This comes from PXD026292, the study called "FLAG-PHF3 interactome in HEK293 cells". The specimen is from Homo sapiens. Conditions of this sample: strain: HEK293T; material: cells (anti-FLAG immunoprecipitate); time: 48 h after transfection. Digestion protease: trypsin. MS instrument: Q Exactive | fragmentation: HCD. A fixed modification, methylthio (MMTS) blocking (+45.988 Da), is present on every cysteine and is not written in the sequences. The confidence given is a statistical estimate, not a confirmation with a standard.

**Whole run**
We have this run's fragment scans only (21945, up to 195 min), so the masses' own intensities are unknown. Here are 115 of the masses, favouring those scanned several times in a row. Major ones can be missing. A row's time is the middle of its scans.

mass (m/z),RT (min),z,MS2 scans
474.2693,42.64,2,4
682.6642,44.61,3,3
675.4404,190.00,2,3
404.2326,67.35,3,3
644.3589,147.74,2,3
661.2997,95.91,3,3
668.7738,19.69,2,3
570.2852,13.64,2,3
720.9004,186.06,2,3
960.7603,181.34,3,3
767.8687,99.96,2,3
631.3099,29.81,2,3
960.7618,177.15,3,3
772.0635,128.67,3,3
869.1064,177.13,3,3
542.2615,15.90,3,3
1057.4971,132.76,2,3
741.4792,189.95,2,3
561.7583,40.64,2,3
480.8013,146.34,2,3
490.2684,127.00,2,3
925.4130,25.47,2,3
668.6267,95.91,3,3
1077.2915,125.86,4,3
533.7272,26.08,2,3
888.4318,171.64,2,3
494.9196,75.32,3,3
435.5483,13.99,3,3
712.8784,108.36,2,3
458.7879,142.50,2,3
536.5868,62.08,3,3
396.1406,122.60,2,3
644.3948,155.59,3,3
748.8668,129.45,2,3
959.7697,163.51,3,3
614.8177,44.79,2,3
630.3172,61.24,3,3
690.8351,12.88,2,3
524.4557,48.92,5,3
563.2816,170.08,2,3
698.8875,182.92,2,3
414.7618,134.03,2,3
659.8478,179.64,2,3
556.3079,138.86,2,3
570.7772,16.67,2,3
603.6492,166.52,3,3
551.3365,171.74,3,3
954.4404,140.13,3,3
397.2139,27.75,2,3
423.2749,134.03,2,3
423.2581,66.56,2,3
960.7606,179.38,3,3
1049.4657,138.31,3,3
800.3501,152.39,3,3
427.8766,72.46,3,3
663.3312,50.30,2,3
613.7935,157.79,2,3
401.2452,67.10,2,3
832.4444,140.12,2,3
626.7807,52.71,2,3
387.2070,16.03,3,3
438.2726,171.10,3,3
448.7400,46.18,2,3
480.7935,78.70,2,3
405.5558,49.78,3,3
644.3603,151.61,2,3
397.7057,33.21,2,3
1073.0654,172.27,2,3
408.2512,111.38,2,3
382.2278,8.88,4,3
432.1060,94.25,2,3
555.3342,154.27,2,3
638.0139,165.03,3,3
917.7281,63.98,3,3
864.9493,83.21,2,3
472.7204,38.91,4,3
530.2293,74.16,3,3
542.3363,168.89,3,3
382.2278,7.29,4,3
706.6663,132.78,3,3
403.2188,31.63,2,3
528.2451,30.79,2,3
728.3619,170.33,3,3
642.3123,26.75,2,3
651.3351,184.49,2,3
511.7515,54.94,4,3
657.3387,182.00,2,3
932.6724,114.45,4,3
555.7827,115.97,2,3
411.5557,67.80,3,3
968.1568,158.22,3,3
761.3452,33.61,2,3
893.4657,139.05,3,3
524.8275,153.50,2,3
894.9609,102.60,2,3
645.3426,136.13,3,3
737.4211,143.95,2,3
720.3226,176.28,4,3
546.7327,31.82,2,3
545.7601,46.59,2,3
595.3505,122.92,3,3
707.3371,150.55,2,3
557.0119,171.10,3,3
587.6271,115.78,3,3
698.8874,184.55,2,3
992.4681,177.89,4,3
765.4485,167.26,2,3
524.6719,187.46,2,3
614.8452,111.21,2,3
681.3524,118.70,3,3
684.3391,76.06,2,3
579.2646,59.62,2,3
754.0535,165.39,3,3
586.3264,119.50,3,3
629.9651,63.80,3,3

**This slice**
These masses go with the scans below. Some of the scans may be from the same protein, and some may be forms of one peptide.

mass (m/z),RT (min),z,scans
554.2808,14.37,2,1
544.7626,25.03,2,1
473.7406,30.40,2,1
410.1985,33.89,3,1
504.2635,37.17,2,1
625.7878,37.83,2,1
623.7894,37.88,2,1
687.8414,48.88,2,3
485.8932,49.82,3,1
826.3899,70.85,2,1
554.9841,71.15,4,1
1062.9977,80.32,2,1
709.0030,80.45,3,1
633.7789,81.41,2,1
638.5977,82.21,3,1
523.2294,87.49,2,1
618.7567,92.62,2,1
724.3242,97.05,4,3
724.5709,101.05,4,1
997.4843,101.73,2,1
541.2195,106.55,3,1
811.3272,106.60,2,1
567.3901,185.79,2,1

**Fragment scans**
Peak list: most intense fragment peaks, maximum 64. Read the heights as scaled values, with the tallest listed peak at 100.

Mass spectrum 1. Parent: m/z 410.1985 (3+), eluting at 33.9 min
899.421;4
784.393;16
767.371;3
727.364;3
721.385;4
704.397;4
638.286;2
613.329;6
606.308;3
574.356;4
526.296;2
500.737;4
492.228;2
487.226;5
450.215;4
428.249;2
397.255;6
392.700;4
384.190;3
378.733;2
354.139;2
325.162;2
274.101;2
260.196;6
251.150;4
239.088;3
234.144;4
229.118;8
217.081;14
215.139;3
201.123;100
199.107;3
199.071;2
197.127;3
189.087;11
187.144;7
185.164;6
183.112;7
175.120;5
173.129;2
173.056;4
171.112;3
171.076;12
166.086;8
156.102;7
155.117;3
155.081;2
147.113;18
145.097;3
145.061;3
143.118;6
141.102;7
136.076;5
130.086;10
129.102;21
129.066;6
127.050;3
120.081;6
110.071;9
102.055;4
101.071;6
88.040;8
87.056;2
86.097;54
Fragment matches: 147.113 -> y(1)+, 260.196 -> y(2)+, 397.255 -> y(3)+, 526.296 -> y(4)+, 613.329 -> y(5)+, 784.393 -> y(7)+, 392.700 -> y(7)++, 899.421 -> y(8)+, 450.215 -> y(8)++, 500.737 -> y(9)++, 229.118 -> b(2)+, 129.102 -> y(1)-H2O+, 130.086 -> y(1)-NH3+, 767.371 -> y(7)-NH3+, 384.190 -> y(7)-NH3++, 492.228 -> y(9)-NH3++, 88.040 -> a(1)+, 201.123 -> a(2)+, 145.061 -> internal-DG-CO, 173.056 -> internal-DG, 187.144 -> internal-IT-CO, 189.087 -> internal-TD-CO, 197.127 -> internal-IT-H2O, 199.071 -> internal-TD-H2O, 215.139 -> internal-IT, 217.081 -> internal-TD, 251.150 -> internal-HL, 274.101 -> internal-TDG, 354.139 -> internal-SEH, 86.097 -> immonium L/I, 87.056 -> immonium N, 102.055 -> immonium E, 110.071 -> immonium H
Sequence: DITDGNSEHLK [0.99]
Source protein: Vesicular integral-membrane protein VIP36 (LMAN2, Q12907)

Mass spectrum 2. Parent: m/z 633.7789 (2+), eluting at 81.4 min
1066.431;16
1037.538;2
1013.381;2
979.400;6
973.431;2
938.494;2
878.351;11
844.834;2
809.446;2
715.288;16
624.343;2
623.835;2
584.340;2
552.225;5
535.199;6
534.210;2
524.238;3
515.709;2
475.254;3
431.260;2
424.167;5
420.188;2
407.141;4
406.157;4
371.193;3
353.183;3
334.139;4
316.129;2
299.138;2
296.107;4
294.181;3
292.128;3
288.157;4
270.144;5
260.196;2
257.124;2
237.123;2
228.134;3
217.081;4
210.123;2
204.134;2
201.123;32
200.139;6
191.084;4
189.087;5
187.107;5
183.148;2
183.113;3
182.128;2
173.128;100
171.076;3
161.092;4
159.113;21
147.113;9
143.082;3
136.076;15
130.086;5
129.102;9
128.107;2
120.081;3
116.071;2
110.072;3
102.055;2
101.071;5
Fragment matches: 147.113 -> y(1)+, 296.107 -> y(2)+, 424.167 -> y(3)+, 552.225 -> y(4)+, 715.288 -> y(5)+, 878.351 -> y(6)+, 979.400 -> y(7)+, 1066.431 -> y(8)+, 201.123 -> b(2)+, 288.157 -> b(3)+, 129.102 -> y(1)-H2O+, 130.086 -> y(1)-NH3+, 406.157 -> y(3)-H2O+, 407.141 -> y(3)-NH3+, 535.199 -> y(4)-NH3+, 183.113 -> b(2)-H2O+, 270.144 -> b(3)-H2O+, 371.193 -> b(4)-H2O+, 173.128 -> a(2)+, 161.092 -> internal-ST-CO, 171.076 -> internal-ST-H2O, 189.087 -> internal-ST, 257.124 -> internal-QQ, 292.128 -> internal-YQ, 420.188 -> internal-YQQ, 101.071 -> immonium Q, 136.076 -> immonium Y
Sequence: SLSTYYQQCK [0.99]
Source protein: Mitogen-activated protein kinase kinase kinase 7 (MAP3K7, O43318)

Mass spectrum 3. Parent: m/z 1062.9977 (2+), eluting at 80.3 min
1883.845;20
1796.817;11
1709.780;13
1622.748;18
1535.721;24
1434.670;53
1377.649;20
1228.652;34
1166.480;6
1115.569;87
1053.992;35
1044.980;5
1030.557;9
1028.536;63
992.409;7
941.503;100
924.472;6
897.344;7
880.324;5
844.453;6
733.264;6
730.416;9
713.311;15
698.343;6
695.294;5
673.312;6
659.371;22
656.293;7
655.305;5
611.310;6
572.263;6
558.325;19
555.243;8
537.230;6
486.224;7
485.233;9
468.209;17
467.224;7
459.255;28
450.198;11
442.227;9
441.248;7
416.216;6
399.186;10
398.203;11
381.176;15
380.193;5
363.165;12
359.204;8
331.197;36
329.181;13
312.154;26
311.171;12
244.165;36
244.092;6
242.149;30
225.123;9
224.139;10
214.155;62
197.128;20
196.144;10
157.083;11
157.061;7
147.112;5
Fragment matches: 147.112 -> y(1)+, 244.165 -> y(2)+, 331.197 -> y(3)+, 459.255 -> y(4)+, 558.325 -> y(5)+, 659.371 -> y(6)+, 844.453 -> y(8)+, 941.503 -> y(9)+, 1028.536 -> y(10)+, 1115.569 -> y(11)+, 1228.652 -> y(12)+, 1377.649 -> y(13)+, 1434.670 -> y(14)+, 1535.721 -> y(15)+, 1622.748 -> y(16)+, 1709.780 -> y(17)+, 1796.817 -> y(18)+, 1883.845 -> y(19)+, 242.149 -> b(2)+, 329.181 -> b(3)+, 416.216 -> b(4)+, 897.344 -> b(9)+, 441.248 -> y(4)-H2O+, 442.227 -> y(4)-NH3+, 924.472 -> y(9)-NH3+, 224.139 -> b(2)-H2O+, 225.123 -> b(2)-NH3+, 311.171 -> b(3)-H2O+, 312.154 -> b(3)-NH3+, 398.203 -> b(4)-H2O+, 399.186 -> b(4)-NH3+, 485.233 -> b(5)-H2O+, 486.224 -> b(5)-NH3+, 572.263 -> b(6)-H2O+, 673.312 -> b(7)-H2O+, 880.324 -> b(9)-NH3+, 992.409 -> b(10)-H2O+, 1166.480 -> b(12)-H2O+, 214.155 -> a(2)+, 1053.992 -> prec-H2O++, 611.310 -> internal-PNATVQ
Sequence: QISSSSTGCLSSPNATVQSPK [0.99]
Source protein: Influenza virus NS1A-binding protein (IVNS1ABP, Q9Y6Y0)

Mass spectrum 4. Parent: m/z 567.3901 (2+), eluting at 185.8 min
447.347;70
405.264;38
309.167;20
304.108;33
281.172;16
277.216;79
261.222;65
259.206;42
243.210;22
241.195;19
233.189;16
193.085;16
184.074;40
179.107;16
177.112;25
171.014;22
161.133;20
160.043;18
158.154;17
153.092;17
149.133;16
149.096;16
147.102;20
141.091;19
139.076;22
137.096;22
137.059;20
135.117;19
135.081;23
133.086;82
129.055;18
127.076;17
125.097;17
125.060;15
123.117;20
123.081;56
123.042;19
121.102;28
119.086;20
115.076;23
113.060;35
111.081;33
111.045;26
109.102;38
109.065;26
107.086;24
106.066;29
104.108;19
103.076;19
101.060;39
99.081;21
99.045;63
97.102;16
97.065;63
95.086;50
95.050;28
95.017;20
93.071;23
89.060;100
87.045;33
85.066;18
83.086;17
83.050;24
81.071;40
Fragment matches: none made
Sequence: no reliable match

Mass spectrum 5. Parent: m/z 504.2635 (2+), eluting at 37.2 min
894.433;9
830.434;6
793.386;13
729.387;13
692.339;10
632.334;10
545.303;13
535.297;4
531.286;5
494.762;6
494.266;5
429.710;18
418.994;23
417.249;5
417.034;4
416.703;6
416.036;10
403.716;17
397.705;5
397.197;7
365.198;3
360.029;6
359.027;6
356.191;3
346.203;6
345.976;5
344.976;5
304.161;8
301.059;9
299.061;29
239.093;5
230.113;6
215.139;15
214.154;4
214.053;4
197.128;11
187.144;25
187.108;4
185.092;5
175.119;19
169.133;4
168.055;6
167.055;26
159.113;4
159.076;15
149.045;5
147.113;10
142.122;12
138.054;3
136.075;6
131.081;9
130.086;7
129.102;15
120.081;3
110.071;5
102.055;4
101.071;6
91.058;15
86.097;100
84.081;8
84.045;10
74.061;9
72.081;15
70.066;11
Fragment matches: 175.119 -> y(1)+, 304.161 -> y(2)+, 417.249 -> y(3)+, 545.303 -> y(4)+, 692.339 -> y(5)+, 793.386 -> y(6)+, 397.197 -> y(6)++, 894.433 -> y(7)+, 215.139 -> b(2)+, 729.387 -> y(6)-CH4SO+, 365.198 -> y(6)-CH4SO++, 830.434 -> y(7)-CH4SO+, 197.128 -> b(2)-H2O+, 187.144 -> a(2)+, 74.061 -> immonium T, 84.045 -> immonium E-H2O, 86.097 -> immonium L/I, 101.071 -> immonium Q, 102.055 -> immonium E
Sequence: ITTM[Oxidation]QLER [0.99]
Source protein: Eukaryotic translation initiation factor 3 subunit A (EIF3A, Q14152)

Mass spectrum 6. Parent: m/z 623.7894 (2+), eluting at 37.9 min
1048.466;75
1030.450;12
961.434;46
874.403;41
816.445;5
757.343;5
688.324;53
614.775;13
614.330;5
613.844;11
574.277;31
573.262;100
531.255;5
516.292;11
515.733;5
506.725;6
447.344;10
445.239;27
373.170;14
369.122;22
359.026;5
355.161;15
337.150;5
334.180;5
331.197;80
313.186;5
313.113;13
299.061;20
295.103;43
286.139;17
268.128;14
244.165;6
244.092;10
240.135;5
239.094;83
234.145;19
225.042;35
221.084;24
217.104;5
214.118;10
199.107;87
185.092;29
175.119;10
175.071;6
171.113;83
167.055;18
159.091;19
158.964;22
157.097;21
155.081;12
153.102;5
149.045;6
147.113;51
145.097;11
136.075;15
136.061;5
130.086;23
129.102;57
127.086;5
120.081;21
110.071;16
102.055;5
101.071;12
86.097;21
Fragment matches: 147.113 -> y(1)+, 234.145 -> y(2)+, 331.197 -> y(3)+, 445.239 -> y(4)+, 574.277 -> y(5)+, 688.324 -> y(6)+, 874.403 -> y(7)+, 961.434 -> y(8)+, 1048.466 -> y(9)+, 573.262 -> y(10)++, 199.107 -> b(2)+, 286.139 -> b(3)+, 373.170 -> b(4)+, 129.102 -> y(1)-H2O+, 130.086 -> y(1)-NH3+, 313.186 -> y(3)-H2O+, 1030.450 -> y(9)-H2O+, 515.733 -> y(9)-H2O++, 268.128 -> b(3)-H2O+, 355.161 -> b(4)-H2O+, 171.113 -> a(2)+, 614.775 -> prec-H2O++, 157.097 -> internal-PS-CO, 175.071 -> internal-SS, 185.092 -> internal-PS, 244.092 -> internal-NE, 102.055 -> immonium E, 159.091 -> immonium W
Sequence: TPSSWNENPSK [0.99]
Source protein: Trinucleotide repeat-containing gene 6B protein (TNRC6B, Q9UPQ9)

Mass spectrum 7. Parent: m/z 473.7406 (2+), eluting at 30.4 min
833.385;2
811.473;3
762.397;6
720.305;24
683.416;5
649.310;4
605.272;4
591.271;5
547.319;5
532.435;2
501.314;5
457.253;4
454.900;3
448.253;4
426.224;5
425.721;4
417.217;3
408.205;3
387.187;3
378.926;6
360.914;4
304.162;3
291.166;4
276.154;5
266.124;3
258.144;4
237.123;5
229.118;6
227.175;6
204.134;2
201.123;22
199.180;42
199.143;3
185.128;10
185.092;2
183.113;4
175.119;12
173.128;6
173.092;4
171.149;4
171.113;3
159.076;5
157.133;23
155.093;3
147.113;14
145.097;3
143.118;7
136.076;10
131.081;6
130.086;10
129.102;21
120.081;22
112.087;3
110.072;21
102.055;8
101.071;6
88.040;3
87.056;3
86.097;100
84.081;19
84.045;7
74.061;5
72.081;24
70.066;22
Fragment matches: 147.113 -> y(1)+, 276.154 -> y(2)+, 605.272 -> y(5)+, 720.305 -> y(6)+, 833.385 -> y(7)+, 227.175 -> b(2)+, 129.102 -> y(1)-H2O+, 130.086 -> y(1)-NH3+, 258.144 -> y(2)-H2O+, 387.187 -> y(3)-H2O+, 199.180 -> a(2)+, 84.045 -> immonium E-H2O, 84.081 -> immonium K-NH3, 86.097 -> immonium L/I, 88.040 -> immonium D, 102.055 -> immonium E
Sequence: LIDAEEEK [0.99]
Source protein: Rab GTPase-activating protein 1 (RABGAP1, Q9Y3P9)

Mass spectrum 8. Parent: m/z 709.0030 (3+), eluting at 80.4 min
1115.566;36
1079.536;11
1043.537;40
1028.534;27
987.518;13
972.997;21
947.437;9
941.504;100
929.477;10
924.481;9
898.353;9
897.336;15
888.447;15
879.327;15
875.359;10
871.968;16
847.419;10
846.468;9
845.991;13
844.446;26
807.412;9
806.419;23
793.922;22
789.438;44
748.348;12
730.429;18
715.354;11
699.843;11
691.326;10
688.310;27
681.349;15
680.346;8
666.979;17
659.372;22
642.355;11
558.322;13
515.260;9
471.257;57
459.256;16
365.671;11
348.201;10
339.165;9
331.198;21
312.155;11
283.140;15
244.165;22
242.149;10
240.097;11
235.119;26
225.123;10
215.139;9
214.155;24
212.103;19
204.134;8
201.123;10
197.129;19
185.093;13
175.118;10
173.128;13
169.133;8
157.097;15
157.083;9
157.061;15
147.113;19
Same neutral mass as scan 3, at another charge and at about the same time. Shared peaks include scan 3's y(3)+, y(4)+, y(5)+, y(6)+, y(8)+, y(9)+, y(10)+ and y(11)+.
Fragment matches: 147.113 -> y(1)+, 244.165 -> y(2)+, 331.198 -> y(3)+, 459.256 -> y(4)+, 558.322 -> y(5)+, 659.372 -> y(6)+, 844.446 -> y(8)+, 941.504 -> y(9)+, 471.257 -> y(9)++, 1028.534 -> y(10)+, 1115.566 -> y(11)+, 242.149 -> b(2)+, 691.326 -> b(7)+, 748.348 -> b(8)+, 897.336 -> b(9)+, 157.097 -> y(3)-H2O++, 924.481 -> y(9)-NH3+, 225.123 -> b(2)-NH3+, 312.155 -> b(3)-NH3+, 879.327 -> b(9)-H2O+, 214.155 -> a(2)+, 173.128 -> internal-IS-CO, 185.093 -> internal-SP, 201.123 -> internal-IS, 212.103 -> internal-PN, 283.140 -> internal-PNA
Sequence: QISSSSTGCLSSPNATVQSPK [0.99]
Source protein: Influenza virus NS1A-binding protein (IVNS1ABP, Q9Y6Y0)

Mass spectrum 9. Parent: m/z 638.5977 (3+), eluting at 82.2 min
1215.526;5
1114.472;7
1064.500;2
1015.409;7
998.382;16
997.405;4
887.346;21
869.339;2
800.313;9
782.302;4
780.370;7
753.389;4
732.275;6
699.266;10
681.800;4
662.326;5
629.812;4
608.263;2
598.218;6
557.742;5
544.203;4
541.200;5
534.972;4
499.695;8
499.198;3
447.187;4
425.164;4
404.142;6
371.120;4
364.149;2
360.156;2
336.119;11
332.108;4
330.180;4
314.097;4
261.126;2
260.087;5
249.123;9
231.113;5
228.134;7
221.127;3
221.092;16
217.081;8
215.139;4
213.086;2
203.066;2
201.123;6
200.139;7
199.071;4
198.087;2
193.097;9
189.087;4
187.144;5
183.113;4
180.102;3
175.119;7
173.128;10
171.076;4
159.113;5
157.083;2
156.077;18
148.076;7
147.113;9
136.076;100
Fragment matches: 156.077 -> y(1)+, 404.142 -> y(3)+, 541.200 -> y(4)+, 598.218 -> y(5)+, 887.346 -> y(8)+, 1015.409 -> y(9)+, 557.742 -> y(10)++, 608.263 -> y(11)++, 681.800 -> y(12)++, 221.092 -> b(2)+, 336.119 -> b(3)+, 699.266 -> b(6)+, 800.313 -> b(7)+, 1114.472 -> b(10)+, 1215.526 -> b(11)+, 869.339 -> y(8)-H2O+, 997.405 -> y(9)-H2O+, 998.382 -> y(9)-NH3+, 499.198 -> y(9)-H2O++, 499.695 -> y(9)-NH3++, 782.302 -> b(7)-H2O+, 193.097 -> a(2)+, 171.076 -> internal-ST-H2O, 173.128 -> internal-TV-CO, 183.113 -> internal-TV-H2O, 189.087 -> internal-ST, 199.071 -> internal-SE-H2O, 200.139 -> internal-VQ-CO, 201.123 -> internal-TV, 203.066 -> internal-DS, 217.081 -> internal-SE, 221.127 -> internal-FT-CO, 228.134 -> internal-VQ, 231.113 -> internal-FT-H2O, 249.123 -> internal-FT, 260.087 -> internal-GDS, 314.097 -> internal-DSE-H2O, 332.108 -> internal-DSE, 364.149 -> internal-SEF, 136.076 -> immonium Y
Sequence: YGDSEFTVQSTTGHCVH [0.99]
Source protein: Heterogeneous nuclear ribonucleoprotein F (HNRNPF, P52597)

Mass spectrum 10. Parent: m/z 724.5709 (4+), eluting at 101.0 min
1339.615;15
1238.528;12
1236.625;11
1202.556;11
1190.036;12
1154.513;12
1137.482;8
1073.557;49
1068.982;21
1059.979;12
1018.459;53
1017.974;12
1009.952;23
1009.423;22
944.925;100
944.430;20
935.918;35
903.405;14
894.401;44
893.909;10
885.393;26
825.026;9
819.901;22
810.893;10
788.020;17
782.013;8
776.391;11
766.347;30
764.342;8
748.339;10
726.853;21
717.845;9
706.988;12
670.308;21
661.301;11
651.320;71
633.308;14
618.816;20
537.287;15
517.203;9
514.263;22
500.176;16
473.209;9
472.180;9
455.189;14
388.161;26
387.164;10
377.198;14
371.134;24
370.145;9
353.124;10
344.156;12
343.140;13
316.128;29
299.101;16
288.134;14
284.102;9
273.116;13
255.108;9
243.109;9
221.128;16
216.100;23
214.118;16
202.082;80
Fragment matches: 377.198 -> y(3)+, 514.263 -> y(4)+, 651.320 -> y(5)+, 766.347 -> y(6)+, 903.405 -> y(7)+, 1202.556 -> y(10)+, 1339.615 -> y(11)+, 670.308 -> y(11)++, 726.853 -> y(12)++, 776.391 -> y(13)++, 819.901 -> y(14)++, 894.401 -> y(15)++, 944.925 -> y(16)++, 1018.459 -> y(17)++, 1068.982 -> y(18)++, 1154.513 -> y(20)++, 1190.036 -> y(21)++, 202.082 -> b(2)+, 388.161 -> b(3)+, 517.203 -> b(4)+, 633.308 -> y(5)-H2O+, 748.339 -> y(6)-H2O+, 885.393 -> y(7)-H2O+, 661.301 -> y(11)-H2O++, 717.845 -> y(12)-H2O++, 810.893 -> y(14)-H2O++, 935.918 -> y(16)-H2O++, 1009.952 -> y(17)-NH3++, 1059.979 -> y(18)-H2O++, 371.134 -> b(3)-NH3+, 500.176 -> b(4)-NH3+, 243.109 -> internal-AGN, 288.134 -> internal-WE-CO, 316.128 -> internal-WE, 344.156 -> internal-AGNT, 387.164 -> internal-WEA
Sequence: SNWEAGNTFTCSVLHEGLHN[Deamidated]HHTEK [0.99]

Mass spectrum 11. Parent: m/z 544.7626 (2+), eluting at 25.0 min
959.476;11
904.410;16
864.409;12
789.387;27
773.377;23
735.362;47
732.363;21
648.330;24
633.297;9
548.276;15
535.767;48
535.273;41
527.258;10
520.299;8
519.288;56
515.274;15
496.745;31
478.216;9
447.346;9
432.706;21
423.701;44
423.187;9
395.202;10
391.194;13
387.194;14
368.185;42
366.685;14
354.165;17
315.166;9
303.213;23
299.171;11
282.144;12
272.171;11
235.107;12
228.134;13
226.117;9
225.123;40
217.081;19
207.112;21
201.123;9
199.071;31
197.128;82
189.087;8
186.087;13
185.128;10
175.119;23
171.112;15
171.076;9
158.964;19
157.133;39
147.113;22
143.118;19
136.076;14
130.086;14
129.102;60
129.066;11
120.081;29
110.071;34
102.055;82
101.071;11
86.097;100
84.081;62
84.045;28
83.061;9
Fragment matches: 147.113 -> y(1)+, 303.213 -> y(2)+, 519.288 -> y(4)+, 648.330 -> y(5)+, 735.362 -> y(6)+, 368.185 -> y(6)++, 864.409 -> y(7)+, 432.706 -> y(7)++, 225.123 -> b(2)+, 354.165 -> b(3)+, 129.102 -> y(1)-H2O+, 130.086 -> y(1)-NH3+, 423.701 -> y(7)-H2O++, 959.476 -> y(8)-H2O+, 207.112 -> b(2)-H2O+, 423.187 -> b(4)-H2O+, 84.045 -> a(1)+, 197.128 -> a(2)+, 189.087 -> internal-ES-CO, 199.071 -> internal-ES-H2O, 217.081 -> internal-ES, 84.081 -> immonium K-NH3, 86.097 -> immonium L/I, 101.071 -> immonium Q, 102.055 -> immonium E
Sequence: [Gln->pyro-Glu]-QIESESERK [0.99]
Source protein: Mitogen-activated protein kinase kinase kinase 7 (MAP3K7, O43318)

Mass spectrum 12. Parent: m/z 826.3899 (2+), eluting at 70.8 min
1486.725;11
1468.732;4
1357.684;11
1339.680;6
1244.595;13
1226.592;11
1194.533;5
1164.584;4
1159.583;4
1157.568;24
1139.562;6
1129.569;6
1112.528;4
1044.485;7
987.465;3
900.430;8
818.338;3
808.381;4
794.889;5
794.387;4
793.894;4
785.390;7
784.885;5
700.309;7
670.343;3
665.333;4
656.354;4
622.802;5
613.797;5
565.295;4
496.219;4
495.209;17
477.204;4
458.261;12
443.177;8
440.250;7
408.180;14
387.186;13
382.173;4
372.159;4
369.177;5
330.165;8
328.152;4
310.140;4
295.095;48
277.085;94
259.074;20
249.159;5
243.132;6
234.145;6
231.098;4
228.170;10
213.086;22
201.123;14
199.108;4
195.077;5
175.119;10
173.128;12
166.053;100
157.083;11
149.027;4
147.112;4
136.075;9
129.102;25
Fragment matches: 166.053 -> y(1)+, 295.095 -> y(2)+, 408.180 -> y(3)+, 495.209 -> y(4)+, 228.170 -> b(2)+, 458.261 -> b(4)+, 656.354 -> b(6)+, 900.430 -> b(8)+, 987.465 -> b(9)+, 1044.485 -> b(10)+, 1157.568 -> b(11)+, 1244.595 -> b(12)+, 622.802 -> b(12)++, 1357.684 -> b(13)+, 1486.725 -> b(14)+, 231.098 -> y(2)-CH4SO+, 277.085 -> y(2)-H2O+, 477.204 -> y(4)-H2O+, 440.250 -> b(4)-H2O+, 1139.562 -> b(11)-H2O+, 1226.592 -> b(12)-H2O+, 613.797 -> b(12)-H2O++, 1339.680 -> b(13)-H2O+, 670.343 -> b(13)-H2O++, 1129.569 -> a(11)+, 794.387 -> prec-CH4SO++, 173.128 -> internal-IS-CO, 199.108 -> internal-PT, 201.123 -> internal-IS, 243.132 -> internal-LE, 310.140 -> internal-TEP-H2O, 328.152 -> internal-TEP, 330.165 -> internal-SLE, 443.177 -> internal-PTED, 794.889 -> prec-CH4SO++ iso1
Sequence: VKTEPTEDSGISLEM[Oxidation] [0.98]
Source protein: General transcription factor II-I (GTF2I, P78347)

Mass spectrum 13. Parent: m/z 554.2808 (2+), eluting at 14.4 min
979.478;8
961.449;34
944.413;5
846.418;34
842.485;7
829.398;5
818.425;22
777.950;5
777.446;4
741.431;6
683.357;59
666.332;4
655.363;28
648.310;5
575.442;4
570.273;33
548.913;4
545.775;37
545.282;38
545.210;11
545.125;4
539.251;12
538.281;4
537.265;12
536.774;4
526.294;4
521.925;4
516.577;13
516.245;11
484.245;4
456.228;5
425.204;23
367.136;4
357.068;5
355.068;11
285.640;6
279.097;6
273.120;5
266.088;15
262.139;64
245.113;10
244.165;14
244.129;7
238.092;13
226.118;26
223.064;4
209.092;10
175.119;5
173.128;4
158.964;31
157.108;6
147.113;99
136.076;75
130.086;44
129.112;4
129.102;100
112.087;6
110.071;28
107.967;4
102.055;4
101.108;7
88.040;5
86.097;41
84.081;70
Fragment matches: 147.113 -> y(1)+, 262.139 -> y(2)+, 425.204 -> y(3)+, 538.281 -> y(4)+, 456.228 -> b(4)+, 570.273 -> b(5)+, 285.640 -> b(5)++, 683.357 -> b(6)+, 846.418 -> b(7)+, 961.449 -> b(8)+, 129.102 -> y(1)-H2O+, 130.086 -> y(1)-NH3+, 244.129 -> y(2)-H2O+, 245.113 -> y(2)-NH3+, 666.332 -> b(6)-NH3+, 829.398 -> b(7)-NH3+, 944.413 -> b(8)-NH3+, 129.112 -> a(1)+, 655.363 -> a(6)+, 818.425 -> a(7)+, 279.097 -> internal-YD, 84.081 -> immonium K-NH3, 86.097 -> immonium L/I, 88.040 -> immonium D, 101.108 -> immonium K, 112.087 -> immonium R-NH3, 136.076 -> immonium Y
Sequence: RNQGNLYDK [0.99]
Source protein: Dolichyl-diphosphooligosaccharide--protein glycosyltransferase subunit STT3B (STT3B, Q8TCJ2)

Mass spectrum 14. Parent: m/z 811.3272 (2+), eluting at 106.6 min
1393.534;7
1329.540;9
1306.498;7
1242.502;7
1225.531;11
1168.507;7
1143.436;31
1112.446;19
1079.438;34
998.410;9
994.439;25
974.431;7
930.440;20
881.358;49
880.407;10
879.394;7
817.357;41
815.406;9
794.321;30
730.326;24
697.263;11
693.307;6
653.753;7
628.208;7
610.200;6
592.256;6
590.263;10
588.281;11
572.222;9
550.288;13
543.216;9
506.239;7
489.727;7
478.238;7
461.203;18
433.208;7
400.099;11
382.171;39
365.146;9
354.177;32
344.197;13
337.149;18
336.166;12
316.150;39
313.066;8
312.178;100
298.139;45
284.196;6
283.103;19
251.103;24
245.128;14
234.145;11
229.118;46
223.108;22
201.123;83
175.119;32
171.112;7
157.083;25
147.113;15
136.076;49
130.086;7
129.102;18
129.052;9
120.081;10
Fragment matches: 175.119 -> y(1)+, 312.178 -> y(2)+, 590.263 -> y(4)+, 794.321 -> y(6)+, 881.358 -> y(7)+, 994.439 -> y(8)+, 1143.436 -> y(9)+, 572.222 -> y(9)++, 1306.498 -> y(10)+, 653.753 -> y(10)++, 1393.534 -> y(11)+, 697.263 -> y(11)++, 229.118 -> b(2)+, 316.150 -> b(3)+, 628.208 -> b(5)+, 730.326 -> y(6)-CH4SO+, 817.357 -> y(7)-CH4SO+, 930.440 -> y(8)-CH4SO+, 1079.438 -> y(9)-CH4SO+, 1242.502 -> y(10)-CH4SO+, 1329.540 -> y(11)-CH4SO+, 298.139 -> b(3)-H2O+, 461.203 -> b(4)-H2O+, 610.200 -> b(5)-H2O+, 201.123 -> a(2)+, 223.108 -> internal-SY-CO, 251.103 -> internal-SY, 313.066 -> internal-YC, 400.099 -> internal-SYC, 136.076 -> immonium Y
Sequence: DLSYCLSGM[Oxidation]YDHR [0.99]
Source protein: Heterogeneous nuclear ribonucleoprotein F (HNRNPF, P52597)

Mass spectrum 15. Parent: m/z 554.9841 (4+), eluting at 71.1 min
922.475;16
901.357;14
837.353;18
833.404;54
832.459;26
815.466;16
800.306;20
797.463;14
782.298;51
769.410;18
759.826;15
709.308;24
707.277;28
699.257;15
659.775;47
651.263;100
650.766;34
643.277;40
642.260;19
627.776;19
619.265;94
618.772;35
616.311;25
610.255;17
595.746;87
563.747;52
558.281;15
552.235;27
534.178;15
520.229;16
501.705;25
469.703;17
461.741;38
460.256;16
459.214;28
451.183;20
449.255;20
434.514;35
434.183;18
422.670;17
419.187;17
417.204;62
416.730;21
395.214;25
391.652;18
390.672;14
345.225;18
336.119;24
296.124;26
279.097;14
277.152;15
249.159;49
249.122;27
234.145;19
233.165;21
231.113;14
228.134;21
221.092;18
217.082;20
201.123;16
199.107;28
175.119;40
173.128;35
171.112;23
Against scan 9, the neutral mass is about 303.14 Da heavier. The peaks in common include scan 9's b(2)+, b(3)+, b(6)+ and b(7)+. Moved by the same mass, divided by the ion's charge: that scan's y(1)+ to 459.214 (y(3)+ here), y(3)+ to 707.277 (y(5)+ here), y(5)+ to 901.357 (y(7)+ here), y(10)++ to 709.308 (y(12)++ here), y(11)++ to 759.826 (y(13)++ here).
Fragment matches: 175.119 -> y(1)+, 459.214 -> y(3)+, 558.281 -> y(4)+, 707.277 -> y(5)+, 422.670 -> y(6)++, 901.357 -> y(7)+, 451.183 -> y(7)++, 501.705 -> y(8)++, 552.235 -> y(9)++, 595.746 -> y(10)++, 659.775 -> y(11)++, 709.308 -> y(12)++, 759.826 -> y(13)++, 221.092 -> b(2)+, 336.119 -> b(3)+, 699.257 -> b(6)+, 800.306 -> b(7)+, 395.214 -> y(3)-CH4SO+, 643.277 -> y(5)-CH4SO+, 390.672 -> y(6)-CH4SO++, 419.187 -> y(7)-CH4SO++, 520.229 -> y(9)-CH4SO++, 563.747 -> y(10)-CH4SO++, 627.776 -> y(11)-CH4SO++, 650.766 -> y(11)-H2O++, 651.263 -> y(11)-NH3++, 534.178 -> b(5)-H2O+, 782.298 -> b(7)-H2O+
Sequence: YGDSEFTVQSTTGHCVHM[Oxidation]R [0.99]
Source protein: Heterogeneous nuclear ribonucleoprotein F (HNRNPF, P52597)

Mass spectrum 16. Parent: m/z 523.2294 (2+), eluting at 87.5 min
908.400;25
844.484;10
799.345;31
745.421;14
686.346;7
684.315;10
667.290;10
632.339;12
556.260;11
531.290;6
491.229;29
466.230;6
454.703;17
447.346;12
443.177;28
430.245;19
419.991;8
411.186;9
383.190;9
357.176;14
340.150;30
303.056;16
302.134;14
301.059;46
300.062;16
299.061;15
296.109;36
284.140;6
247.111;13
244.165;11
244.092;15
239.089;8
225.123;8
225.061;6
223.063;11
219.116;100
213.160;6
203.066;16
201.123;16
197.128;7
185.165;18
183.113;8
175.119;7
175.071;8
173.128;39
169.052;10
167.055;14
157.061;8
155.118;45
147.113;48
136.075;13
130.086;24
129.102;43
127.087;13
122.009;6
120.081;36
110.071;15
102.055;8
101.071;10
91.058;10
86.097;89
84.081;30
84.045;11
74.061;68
Fragment matches: 147.113 -> y(1)+, 296.109 -> y(2)+, 443.177 -> y(3)+, 556.260 -> y(4)+, 684.315 -> y(5)+, 799.345 -> y(6)+, 247.111 -> b(2)+, 129.102 -> y(1)-H2O+, 130.086 -> y(1)-NH3+, 667.290 -> y(5)-NH3+, 183.113 -> b(2)-CH4SO+, 686.346 -> b(6)-CH4SO+, 219.116 -> a(2)+, 491.229 -> prec-CH4SO++, 357.176 -> internal-DQL, 84.045 -> immonium Q-NH3, 84.081 -> immonium K-NH3, 86.097 -> immonium L/I, 101.071 -> immonium Q, 120.081 -> immonium F
Sequence: M[Oxidation]VDQLFCK [0.99]
Source protein: General transcription factor II-I (GTF2I, P78347)

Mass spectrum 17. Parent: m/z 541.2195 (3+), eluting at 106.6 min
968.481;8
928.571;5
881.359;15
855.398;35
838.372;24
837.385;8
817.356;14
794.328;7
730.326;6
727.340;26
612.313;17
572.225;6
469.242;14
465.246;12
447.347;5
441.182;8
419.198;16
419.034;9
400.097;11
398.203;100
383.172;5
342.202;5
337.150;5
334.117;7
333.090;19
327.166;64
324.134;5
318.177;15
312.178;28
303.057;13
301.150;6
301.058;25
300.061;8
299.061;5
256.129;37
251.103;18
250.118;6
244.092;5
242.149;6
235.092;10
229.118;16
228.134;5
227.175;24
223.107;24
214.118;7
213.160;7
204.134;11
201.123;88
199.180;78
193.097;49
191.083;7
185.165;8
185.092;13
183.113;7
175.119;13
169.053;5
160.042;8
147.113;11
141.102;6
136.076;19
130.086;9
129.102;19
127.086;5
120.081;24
The same neutral mass as scan 14, at another charge and at about the same time. The peaks in common include that scan's b(2)+, y(1)+, y(2)+, y(6)+, y(7)+ and y(9)++.
Fragment matches: 175.119 -> y(1)+, 312.178 -> y(2)+, 794.328 -> y(6)+, 881.359 -> y(7)+, 441.182 -> y(7)++, 572.225 -> y(9)++, 229.118 -> b(2)+, 730.326 -> y(6)-CH4SO+, 817.356 -> y(7)-CH4SO+, 201.123 -> a(2)+, 136.076 -> immonium Y
Sequence: DLSYCLSGM[Oxidation]YDHR [0.99]
Source protein: Heterogeneous nuclear ribonucleoprotein F (HNRNPF, P52597)
Probable co-eluting peptide: LLQDFFNGK [z=2] - 147.113 -> y(1)+, 204.134 -> y(2)+, 227.175 -> b(2)+, 318.177 -> y(3)+, 465.246 -> y(4)+, 612.313 -> y(5)+, 727.340 -> y(6)+, 855.398 -> y(7)+, 968.481 -> y(8)+

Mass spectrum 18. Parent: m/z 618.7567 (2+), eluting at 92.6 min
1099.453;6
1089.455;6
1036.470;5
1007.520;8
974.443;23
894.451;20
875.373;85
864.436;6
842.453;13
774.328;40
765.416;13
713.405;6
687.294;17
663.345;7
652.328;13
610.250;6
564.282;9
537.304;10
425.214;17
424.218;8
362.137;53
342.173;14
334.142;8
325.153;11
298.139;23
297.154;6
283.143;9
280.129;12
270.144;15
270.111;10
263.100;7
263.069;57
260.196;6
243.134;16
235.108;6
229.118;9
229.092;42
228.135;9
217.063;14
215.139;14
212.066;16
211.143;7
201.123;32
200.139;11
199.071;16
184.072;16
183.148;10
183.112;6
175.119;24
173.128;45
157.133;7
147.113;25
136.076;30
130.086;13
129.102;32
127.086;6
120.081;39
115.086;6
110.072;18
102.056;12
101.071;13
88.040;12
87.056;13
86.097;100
Fragment matches: 175.119 -> y(1)+, 425.214 -> y(3)+, 687.294 -> y(5)+, 774.328 -> y(6)+, 875.373 -> y(7)+, 974.443 -> y(8)+, 263.069 -> b(2)+, 362.137 -> b(3)+, 199.071 -> b(2)-CH4SO+, 298.139 -> b(3)-CH4SO+, 334.142 -> a(3)+, 86.097 -> immonium L/I, 88.040 -> immonium D, 136.076 -> immonium Y
Sequence: M[Oxidation]DVTSCISYR [0.99]
Source protein: Influenza virus NS1A-binding protein (IVNS1ABP, Q9Y6Y0)

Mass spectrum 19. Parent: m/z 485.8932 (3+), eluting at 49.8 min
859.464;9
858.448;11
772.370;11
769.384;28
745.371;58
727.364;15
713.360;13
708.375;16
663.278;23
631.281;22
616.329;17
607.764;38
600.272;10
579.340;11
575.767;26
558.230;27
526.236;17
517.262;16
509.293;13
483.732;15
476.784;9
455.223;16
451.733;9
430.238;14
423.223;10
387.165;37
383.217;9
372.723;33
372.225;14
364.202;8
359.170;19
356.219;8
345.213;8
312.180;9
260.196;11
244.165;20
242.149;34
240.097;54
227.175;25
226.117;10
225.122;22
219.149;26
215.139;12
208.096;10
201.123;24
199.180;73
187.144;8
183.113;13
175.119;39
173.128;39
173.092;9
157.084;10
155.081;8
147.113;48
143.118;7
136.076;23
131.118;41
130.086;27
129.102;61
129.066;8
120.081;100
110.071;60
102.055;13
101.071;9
Fragment matches: 175.119 -> y(1)+, 312.180 -> y(2)+, 383.217 -> y(3)+, 772.370 -> y(6)+, 455.223 -> y(7)++, 483.732 -> y(8)++, 558.230 -> y(9)++, 607.764 -> y(10)++, 242.149 -> b(2)+, 579.340 -> y(5)-CH4SO+, 708.375 -> y(6)-CH4SO+, 423.223 -> y(7)-CH4SO++, 451.733 -> y(8)-CH4SO++, 575.767 -> y(10)-CH4SO++, 663.278 -> y(11)-NH3++, 225.122 -> b(2)-NH3+, 101.071 -> immonium Q, 102.055 -> immonium E, 110.071 -> immonium H
Sequence: LQVCGHEM[Oxidation]LAHR [0.99]
Source protein: Influenza virus NS1A-binding protein (IVNS1ABP, Q9Y6Y0)
Probable co-eluting peptide: IIEVGDTPK [z=2] - 147.113 -> y(1)+, 227.175 -> b(2)+, 244.165 -> y(2)+, 345.213 -> y(3)+, 356.219 -> b(3)+, 517.262 -> y(5)+, 616.329 -> y(6)+, 745.371 -> y(7)+

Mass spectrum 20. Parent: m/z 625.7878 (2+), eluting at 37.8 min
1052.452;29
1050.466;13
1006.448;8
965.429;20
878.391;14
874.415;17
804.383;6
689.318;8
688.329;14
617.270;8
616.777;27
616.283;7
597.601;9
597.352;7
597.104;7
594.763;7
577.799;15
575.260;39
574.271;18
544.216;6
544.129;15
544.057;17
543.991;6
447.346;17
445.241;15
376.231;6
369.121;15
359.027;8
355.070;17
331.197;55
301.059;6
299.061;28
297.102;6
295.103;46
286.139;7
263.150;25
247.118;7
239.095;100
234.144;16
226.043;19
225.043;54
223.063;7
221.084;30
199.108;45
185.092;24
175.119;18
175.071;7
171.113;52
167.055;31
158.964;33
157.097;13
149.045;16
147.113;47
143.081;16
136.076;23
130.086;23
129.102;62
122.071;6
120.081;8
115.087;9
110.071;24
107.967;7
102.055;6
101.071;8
Against scan 6, the neutral mass is about 4.00 Da heavier. The peaks in common include that scan's b(2)+, b(3)+, y(1)+, y(2)+, y(3)+, y(4)+ and y(6)+. Shifted by that mass, divided by the ion's charge: scan 6's y(7)+ to 878.391, y(8)+ to 965.429, y(9)+ to 1052.452, y(10)++ to 575.260.
Fragment matches: 147.113 -> y(1)+, 234.144 -> y(2)+, 331.197 -> y(3)+, 445.241 -> y(4)+, 688.329 -> y(6)+, 878.391 -> y(7)+, 965.429 -> y(8)+, 1052.452 -> y(9)+, 575.260 -> y(10)++, 199.108 -> b(2)+, 286.139 -> b(3)+, 129.102 -> y(1)-H2O+, 130.086 -> y(1)-NH3+, 171.113 -> a(2)+, 616.777 -> prec-H2O++, 617.270 -> prec-NH3++, 102.055 -> immonium E
Sequence: TPSSW[Trp->Kynurenin]NENPSK [0.90]
Source protein: Trinucleotide repeat-containing gene 6B protein (TNRC6B, Q9UPQ9)

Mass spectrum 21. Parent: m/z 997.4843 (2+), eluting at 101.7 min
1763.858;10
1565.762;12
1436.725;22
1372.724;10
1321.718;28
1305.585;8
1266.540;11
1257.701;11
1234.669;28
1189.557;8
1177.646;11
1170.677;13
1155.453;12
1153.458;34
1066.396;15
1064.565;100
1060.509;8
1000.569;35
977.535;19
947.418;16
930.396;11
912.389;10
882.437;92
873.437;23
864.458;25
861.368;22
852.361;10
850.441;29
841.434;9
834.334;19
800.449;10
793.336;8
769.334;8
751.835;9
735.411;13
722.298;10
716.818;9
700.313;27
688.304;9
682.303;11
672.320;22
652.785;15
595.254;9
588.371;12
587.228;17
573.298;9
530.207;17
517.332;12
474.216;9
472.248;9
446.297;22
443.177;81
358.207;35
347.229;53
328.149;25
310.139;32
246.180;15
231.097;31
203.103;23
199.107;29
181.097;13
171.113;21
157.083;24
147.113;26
Fragment matches: 147.113 -> y(1)+, 246.180 -> y(2)+, 347.229 -> y(3)+, 446.297 -> y(4)+, 517.332 -> y(5)+, 588.371 -> y(6)+, 735.411 -> y(7)+, 977.535 -> y(9)+, 1064.565 -> y(10)+, 1177.646 -> y(11)+, 1234.669 -> y(12)+, 1436.725 -> y(14)+, 1565.762 -> y(15)+, 1763.858 -> y(17)+, 882.437 -> y(17)++, 231.097 -> b(2)+, 328.149 -> b(3)+, 930.396 -> b(9)+, 800.449 -> y(8)-CH4SO+, 1000.569 -> y(10)-CH4SO+, 1170.677 -> y(12)-CH4SO+, 1257.701 -> y(13)-CH4SO+, 1372.724 -> y(14)-CH4SO+, 850.441 -> y(17)-CH4SO++, 873.437 -> y(17)-H2O++, 310.139 -> b(3)-H2O+, 912.389 -> b(9)-H2O+, 203.103 -> a(2)+, 171.113 -> internal-GI, 181.097 -> internal-PT-H2O, 199.107 -> internal-PT, 443.177 -> internal-PTED, 530.207 -> internal-PTEDS, 587.228 -> internal-PTEDSG
Sequence: TEPTEDSGISLEM[Oxidation]AAVTVK [0.99]
Source protein: General transcription factor II-I (GTF2I, P78347)

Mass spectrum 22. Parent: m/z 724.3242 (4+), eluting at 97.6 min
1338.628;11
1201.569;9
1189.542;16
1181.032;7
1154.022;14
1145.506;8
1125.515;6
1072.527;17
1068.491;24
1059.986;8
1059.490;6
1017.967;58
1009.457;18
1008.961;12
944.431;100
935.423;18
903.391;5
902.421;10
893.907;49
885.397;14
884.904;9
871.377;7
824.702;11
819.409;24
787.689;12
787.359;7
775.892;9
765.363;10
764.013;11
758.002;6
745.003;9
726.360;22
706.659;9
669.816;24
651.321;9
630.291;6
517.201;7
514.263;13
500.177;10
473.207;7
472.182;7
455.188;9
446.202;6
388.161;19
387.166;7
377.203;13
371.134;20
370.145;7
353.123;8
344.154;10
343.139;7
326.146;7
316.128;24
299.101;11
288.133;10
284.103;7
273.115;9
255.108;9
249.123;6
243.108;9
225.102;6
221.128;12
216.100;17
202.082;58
Compared with scan 10, this peptide measures about 0.99 Da lighter. Shared peaks include that scan's b(2)+, b(3)+, b(4)+, y(3)+, y(4)+ and y(5)+. Moved by the same mass, divided by the ion's charge: that scan's y(6)+ to 765.363, y(7)+ to 902.421, y(10)+ to 1201.569, y(11)+ to 1338.628, y(11)++ to 669.816.
Fragment matches: 377.203 -> y(3)+, 514.263 -> y(4)+, 651.321 -> y(5)+, 765.363 -> y(6)+, 902.421 -> y(7)+, 1072.527 -> y(9)+, 1201.569 -> y(10)+, 1338.628 -> y(11)+, 669.816 -> y(11)++, 726.360 -> y(12)++, 775.892 -> y(13)++, 819.409 -> y(14)++, 893.907 -> y(15)++, 944.431 -> y(16)++, 1017.967 -> y(17)++, 1068.491 -> y(18)++, 1125.515 -> y(19)++, 1154.022 -> y(20)++, 1189.542 -> y(21)++, 202.082 -> b(2)+, 388.161 -> b(3)+, 517.201 -> b(4)+, 249.123 -> y(4)-NH3++, 885.397 -> y(7)-NH3+, 884.904 -> y(15)-H2O++, 935.423 -> y(16)-H2O++, 1008.961 -> y(17)-H2O++, 1009.457 -> y(17)-NH3++, 1059.490 -> y(18)-H2O++, 1059.986 -> y(18)-NH3++, 1145.506 -> y(20)-NH3++, 1181.032 -> y(21)-NH3++, 371.134 -> b(3)-NH3+, 500.177 -> b(4)-NH3+, 216.100 -> internal-NT, 243.108 -> internal-AGN, 288.133 -> internal-WE-CO, 316.128 -> internal-WE, 344.154 -> internal-AGNT, 387.166 -> internal-WEA
Sequence: SNWEAGNTFTCSVLHEGLHNHHTEK [0.99]

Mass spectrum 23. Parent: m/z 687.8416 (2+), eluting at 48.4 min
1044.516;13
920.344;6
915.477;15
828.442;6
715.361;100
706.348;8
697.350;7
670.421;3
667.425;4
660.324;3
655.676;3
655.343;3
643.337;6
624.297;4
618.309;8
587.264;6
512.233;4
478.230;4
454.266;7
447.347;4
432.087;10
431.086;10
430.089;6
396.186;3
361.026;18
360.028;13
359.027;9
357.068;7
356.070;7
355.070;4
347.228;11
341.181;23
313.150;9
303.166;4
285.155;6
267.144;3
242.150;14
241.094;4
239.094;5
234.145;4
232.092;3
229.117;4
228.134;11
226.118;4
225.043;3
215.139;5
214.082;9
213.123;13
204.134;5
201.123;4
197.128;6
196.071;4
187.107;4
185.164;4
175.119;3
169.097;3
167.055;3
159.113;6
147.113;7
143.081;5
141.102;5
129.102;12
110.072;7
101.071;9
Fragment matches: 147.113 -> y(1)+, 204.134 -> y(2)+, 618.309 -> y(6)+, 715.361 -> y(7)+, 828.442 -> y(8)+, 915.477 -> y(9)+, 1044.516 -> y(10)+, 232.092 -> b(3)+, 660.324 -> b(7)+, 129.102 -> y(1)-H2O+, 187.107 -> y(2)-NH3+, 697.350 -> y(7)-H2O+, 214.082 -> b(3)-H2O+, 313.150 -> b(4)-H2O+, 512.233 -> internal-PPTSE
Sequence: GSSVESLPPTSEGK [0.99]
Source protein: Mitogen-activated protein kinase kinase kinase 7 (MAP3K7, O43318)

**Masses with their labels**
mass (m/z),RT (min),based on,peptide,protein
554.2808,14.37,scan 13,RNQGNLYDK,STT3B
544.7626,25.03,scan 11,[Gln->pyro-Glu]-QIESESERK,MAP3K7
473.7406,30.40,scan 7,LIDAEEEK,RABGAP1
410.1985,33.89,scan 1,DITDGNSEHLK,LMAN2
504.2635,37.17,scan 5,ITTM[Oxidation]QLER,EIF3A
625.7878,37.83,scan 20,TPSSW[Trp->Kynurenin]NENPSK,TNRC6B
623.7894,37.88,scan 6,TPSSWNENPSK,TNRC6B
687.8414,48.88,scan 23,GSSVESLPPTSEGK,MAP3K7
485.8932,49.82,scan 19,LQVCGHEM[Oxidation]LAHR,IVNS1ABP
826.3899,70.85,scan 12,VKTEPTEDSGISLEM[Oxidation],GTF2I
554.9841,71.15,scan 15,YGDSEFTVQSTTGHCVHM[Oxidation]R,HNRNPF
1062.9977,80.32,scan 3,QISSSSTGCLSSPNATVQSPK,IVNS1ABP
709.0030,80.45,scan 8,QISSSSTGCLSSPNATVQSPK,IVNS1ABP
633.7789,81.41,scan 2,SLSTYYQQCK,MAP3K7
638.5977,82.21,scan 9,YGDSEFTVQSTTGHCVH,HNRNPF
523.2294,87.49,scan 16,M[Oxidation]VDQLFCK,GTF2I
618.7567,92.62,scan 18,M[Oxidation]DVTSCISYR,IVNS1ABP
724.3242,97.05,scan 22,SNWEAGNTFTCSVLHEGLHNHHTEK,-
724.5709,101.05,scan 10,SNWEAGNTFTCSVLHEGLHN[Deamidated]HHTEK,-
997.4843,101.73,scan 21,TEPTEDSGISLEM[Oxidation]AAVTVK,GTF2I
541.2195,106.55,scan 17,DLSYCLSGM[Oxidation]YDHR,HNRNPF
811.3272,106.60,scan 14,DLSYCLSGM[Oxidation]YDHR,HNRNPF
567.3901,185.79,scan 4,unknown,-

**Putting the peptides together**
- Scans 2, 11 and 23: 3 peptides of Mitogen-activated protein kinase kinase kinase 7 (MAP3K7, O43318). These scans cover residues 64-72, 373-386 and 580-589 of its 606 residues.
- Scans 3, 8, 18 and 19: 3 peptides of Influenza virus NS1A-binding protein (IVNS1ABP, Q9Y6Y0). These scans cover residues 36-47, 129-138 and 266-286 of its 642 residues.
- Scans 9, 14, 15 and 17: 3 peptides of Heterogeneous nuclear ribonucleoprotein F (HNRNPF, P52597). These scans cover residues 263-294 of its 415 residues.
- Scans 12, 16 and 21: 3 peptides of General transcription factor II-I (GTF2I, P78347). These scans cover residues 220-240 and 469-476 of its 998 residues.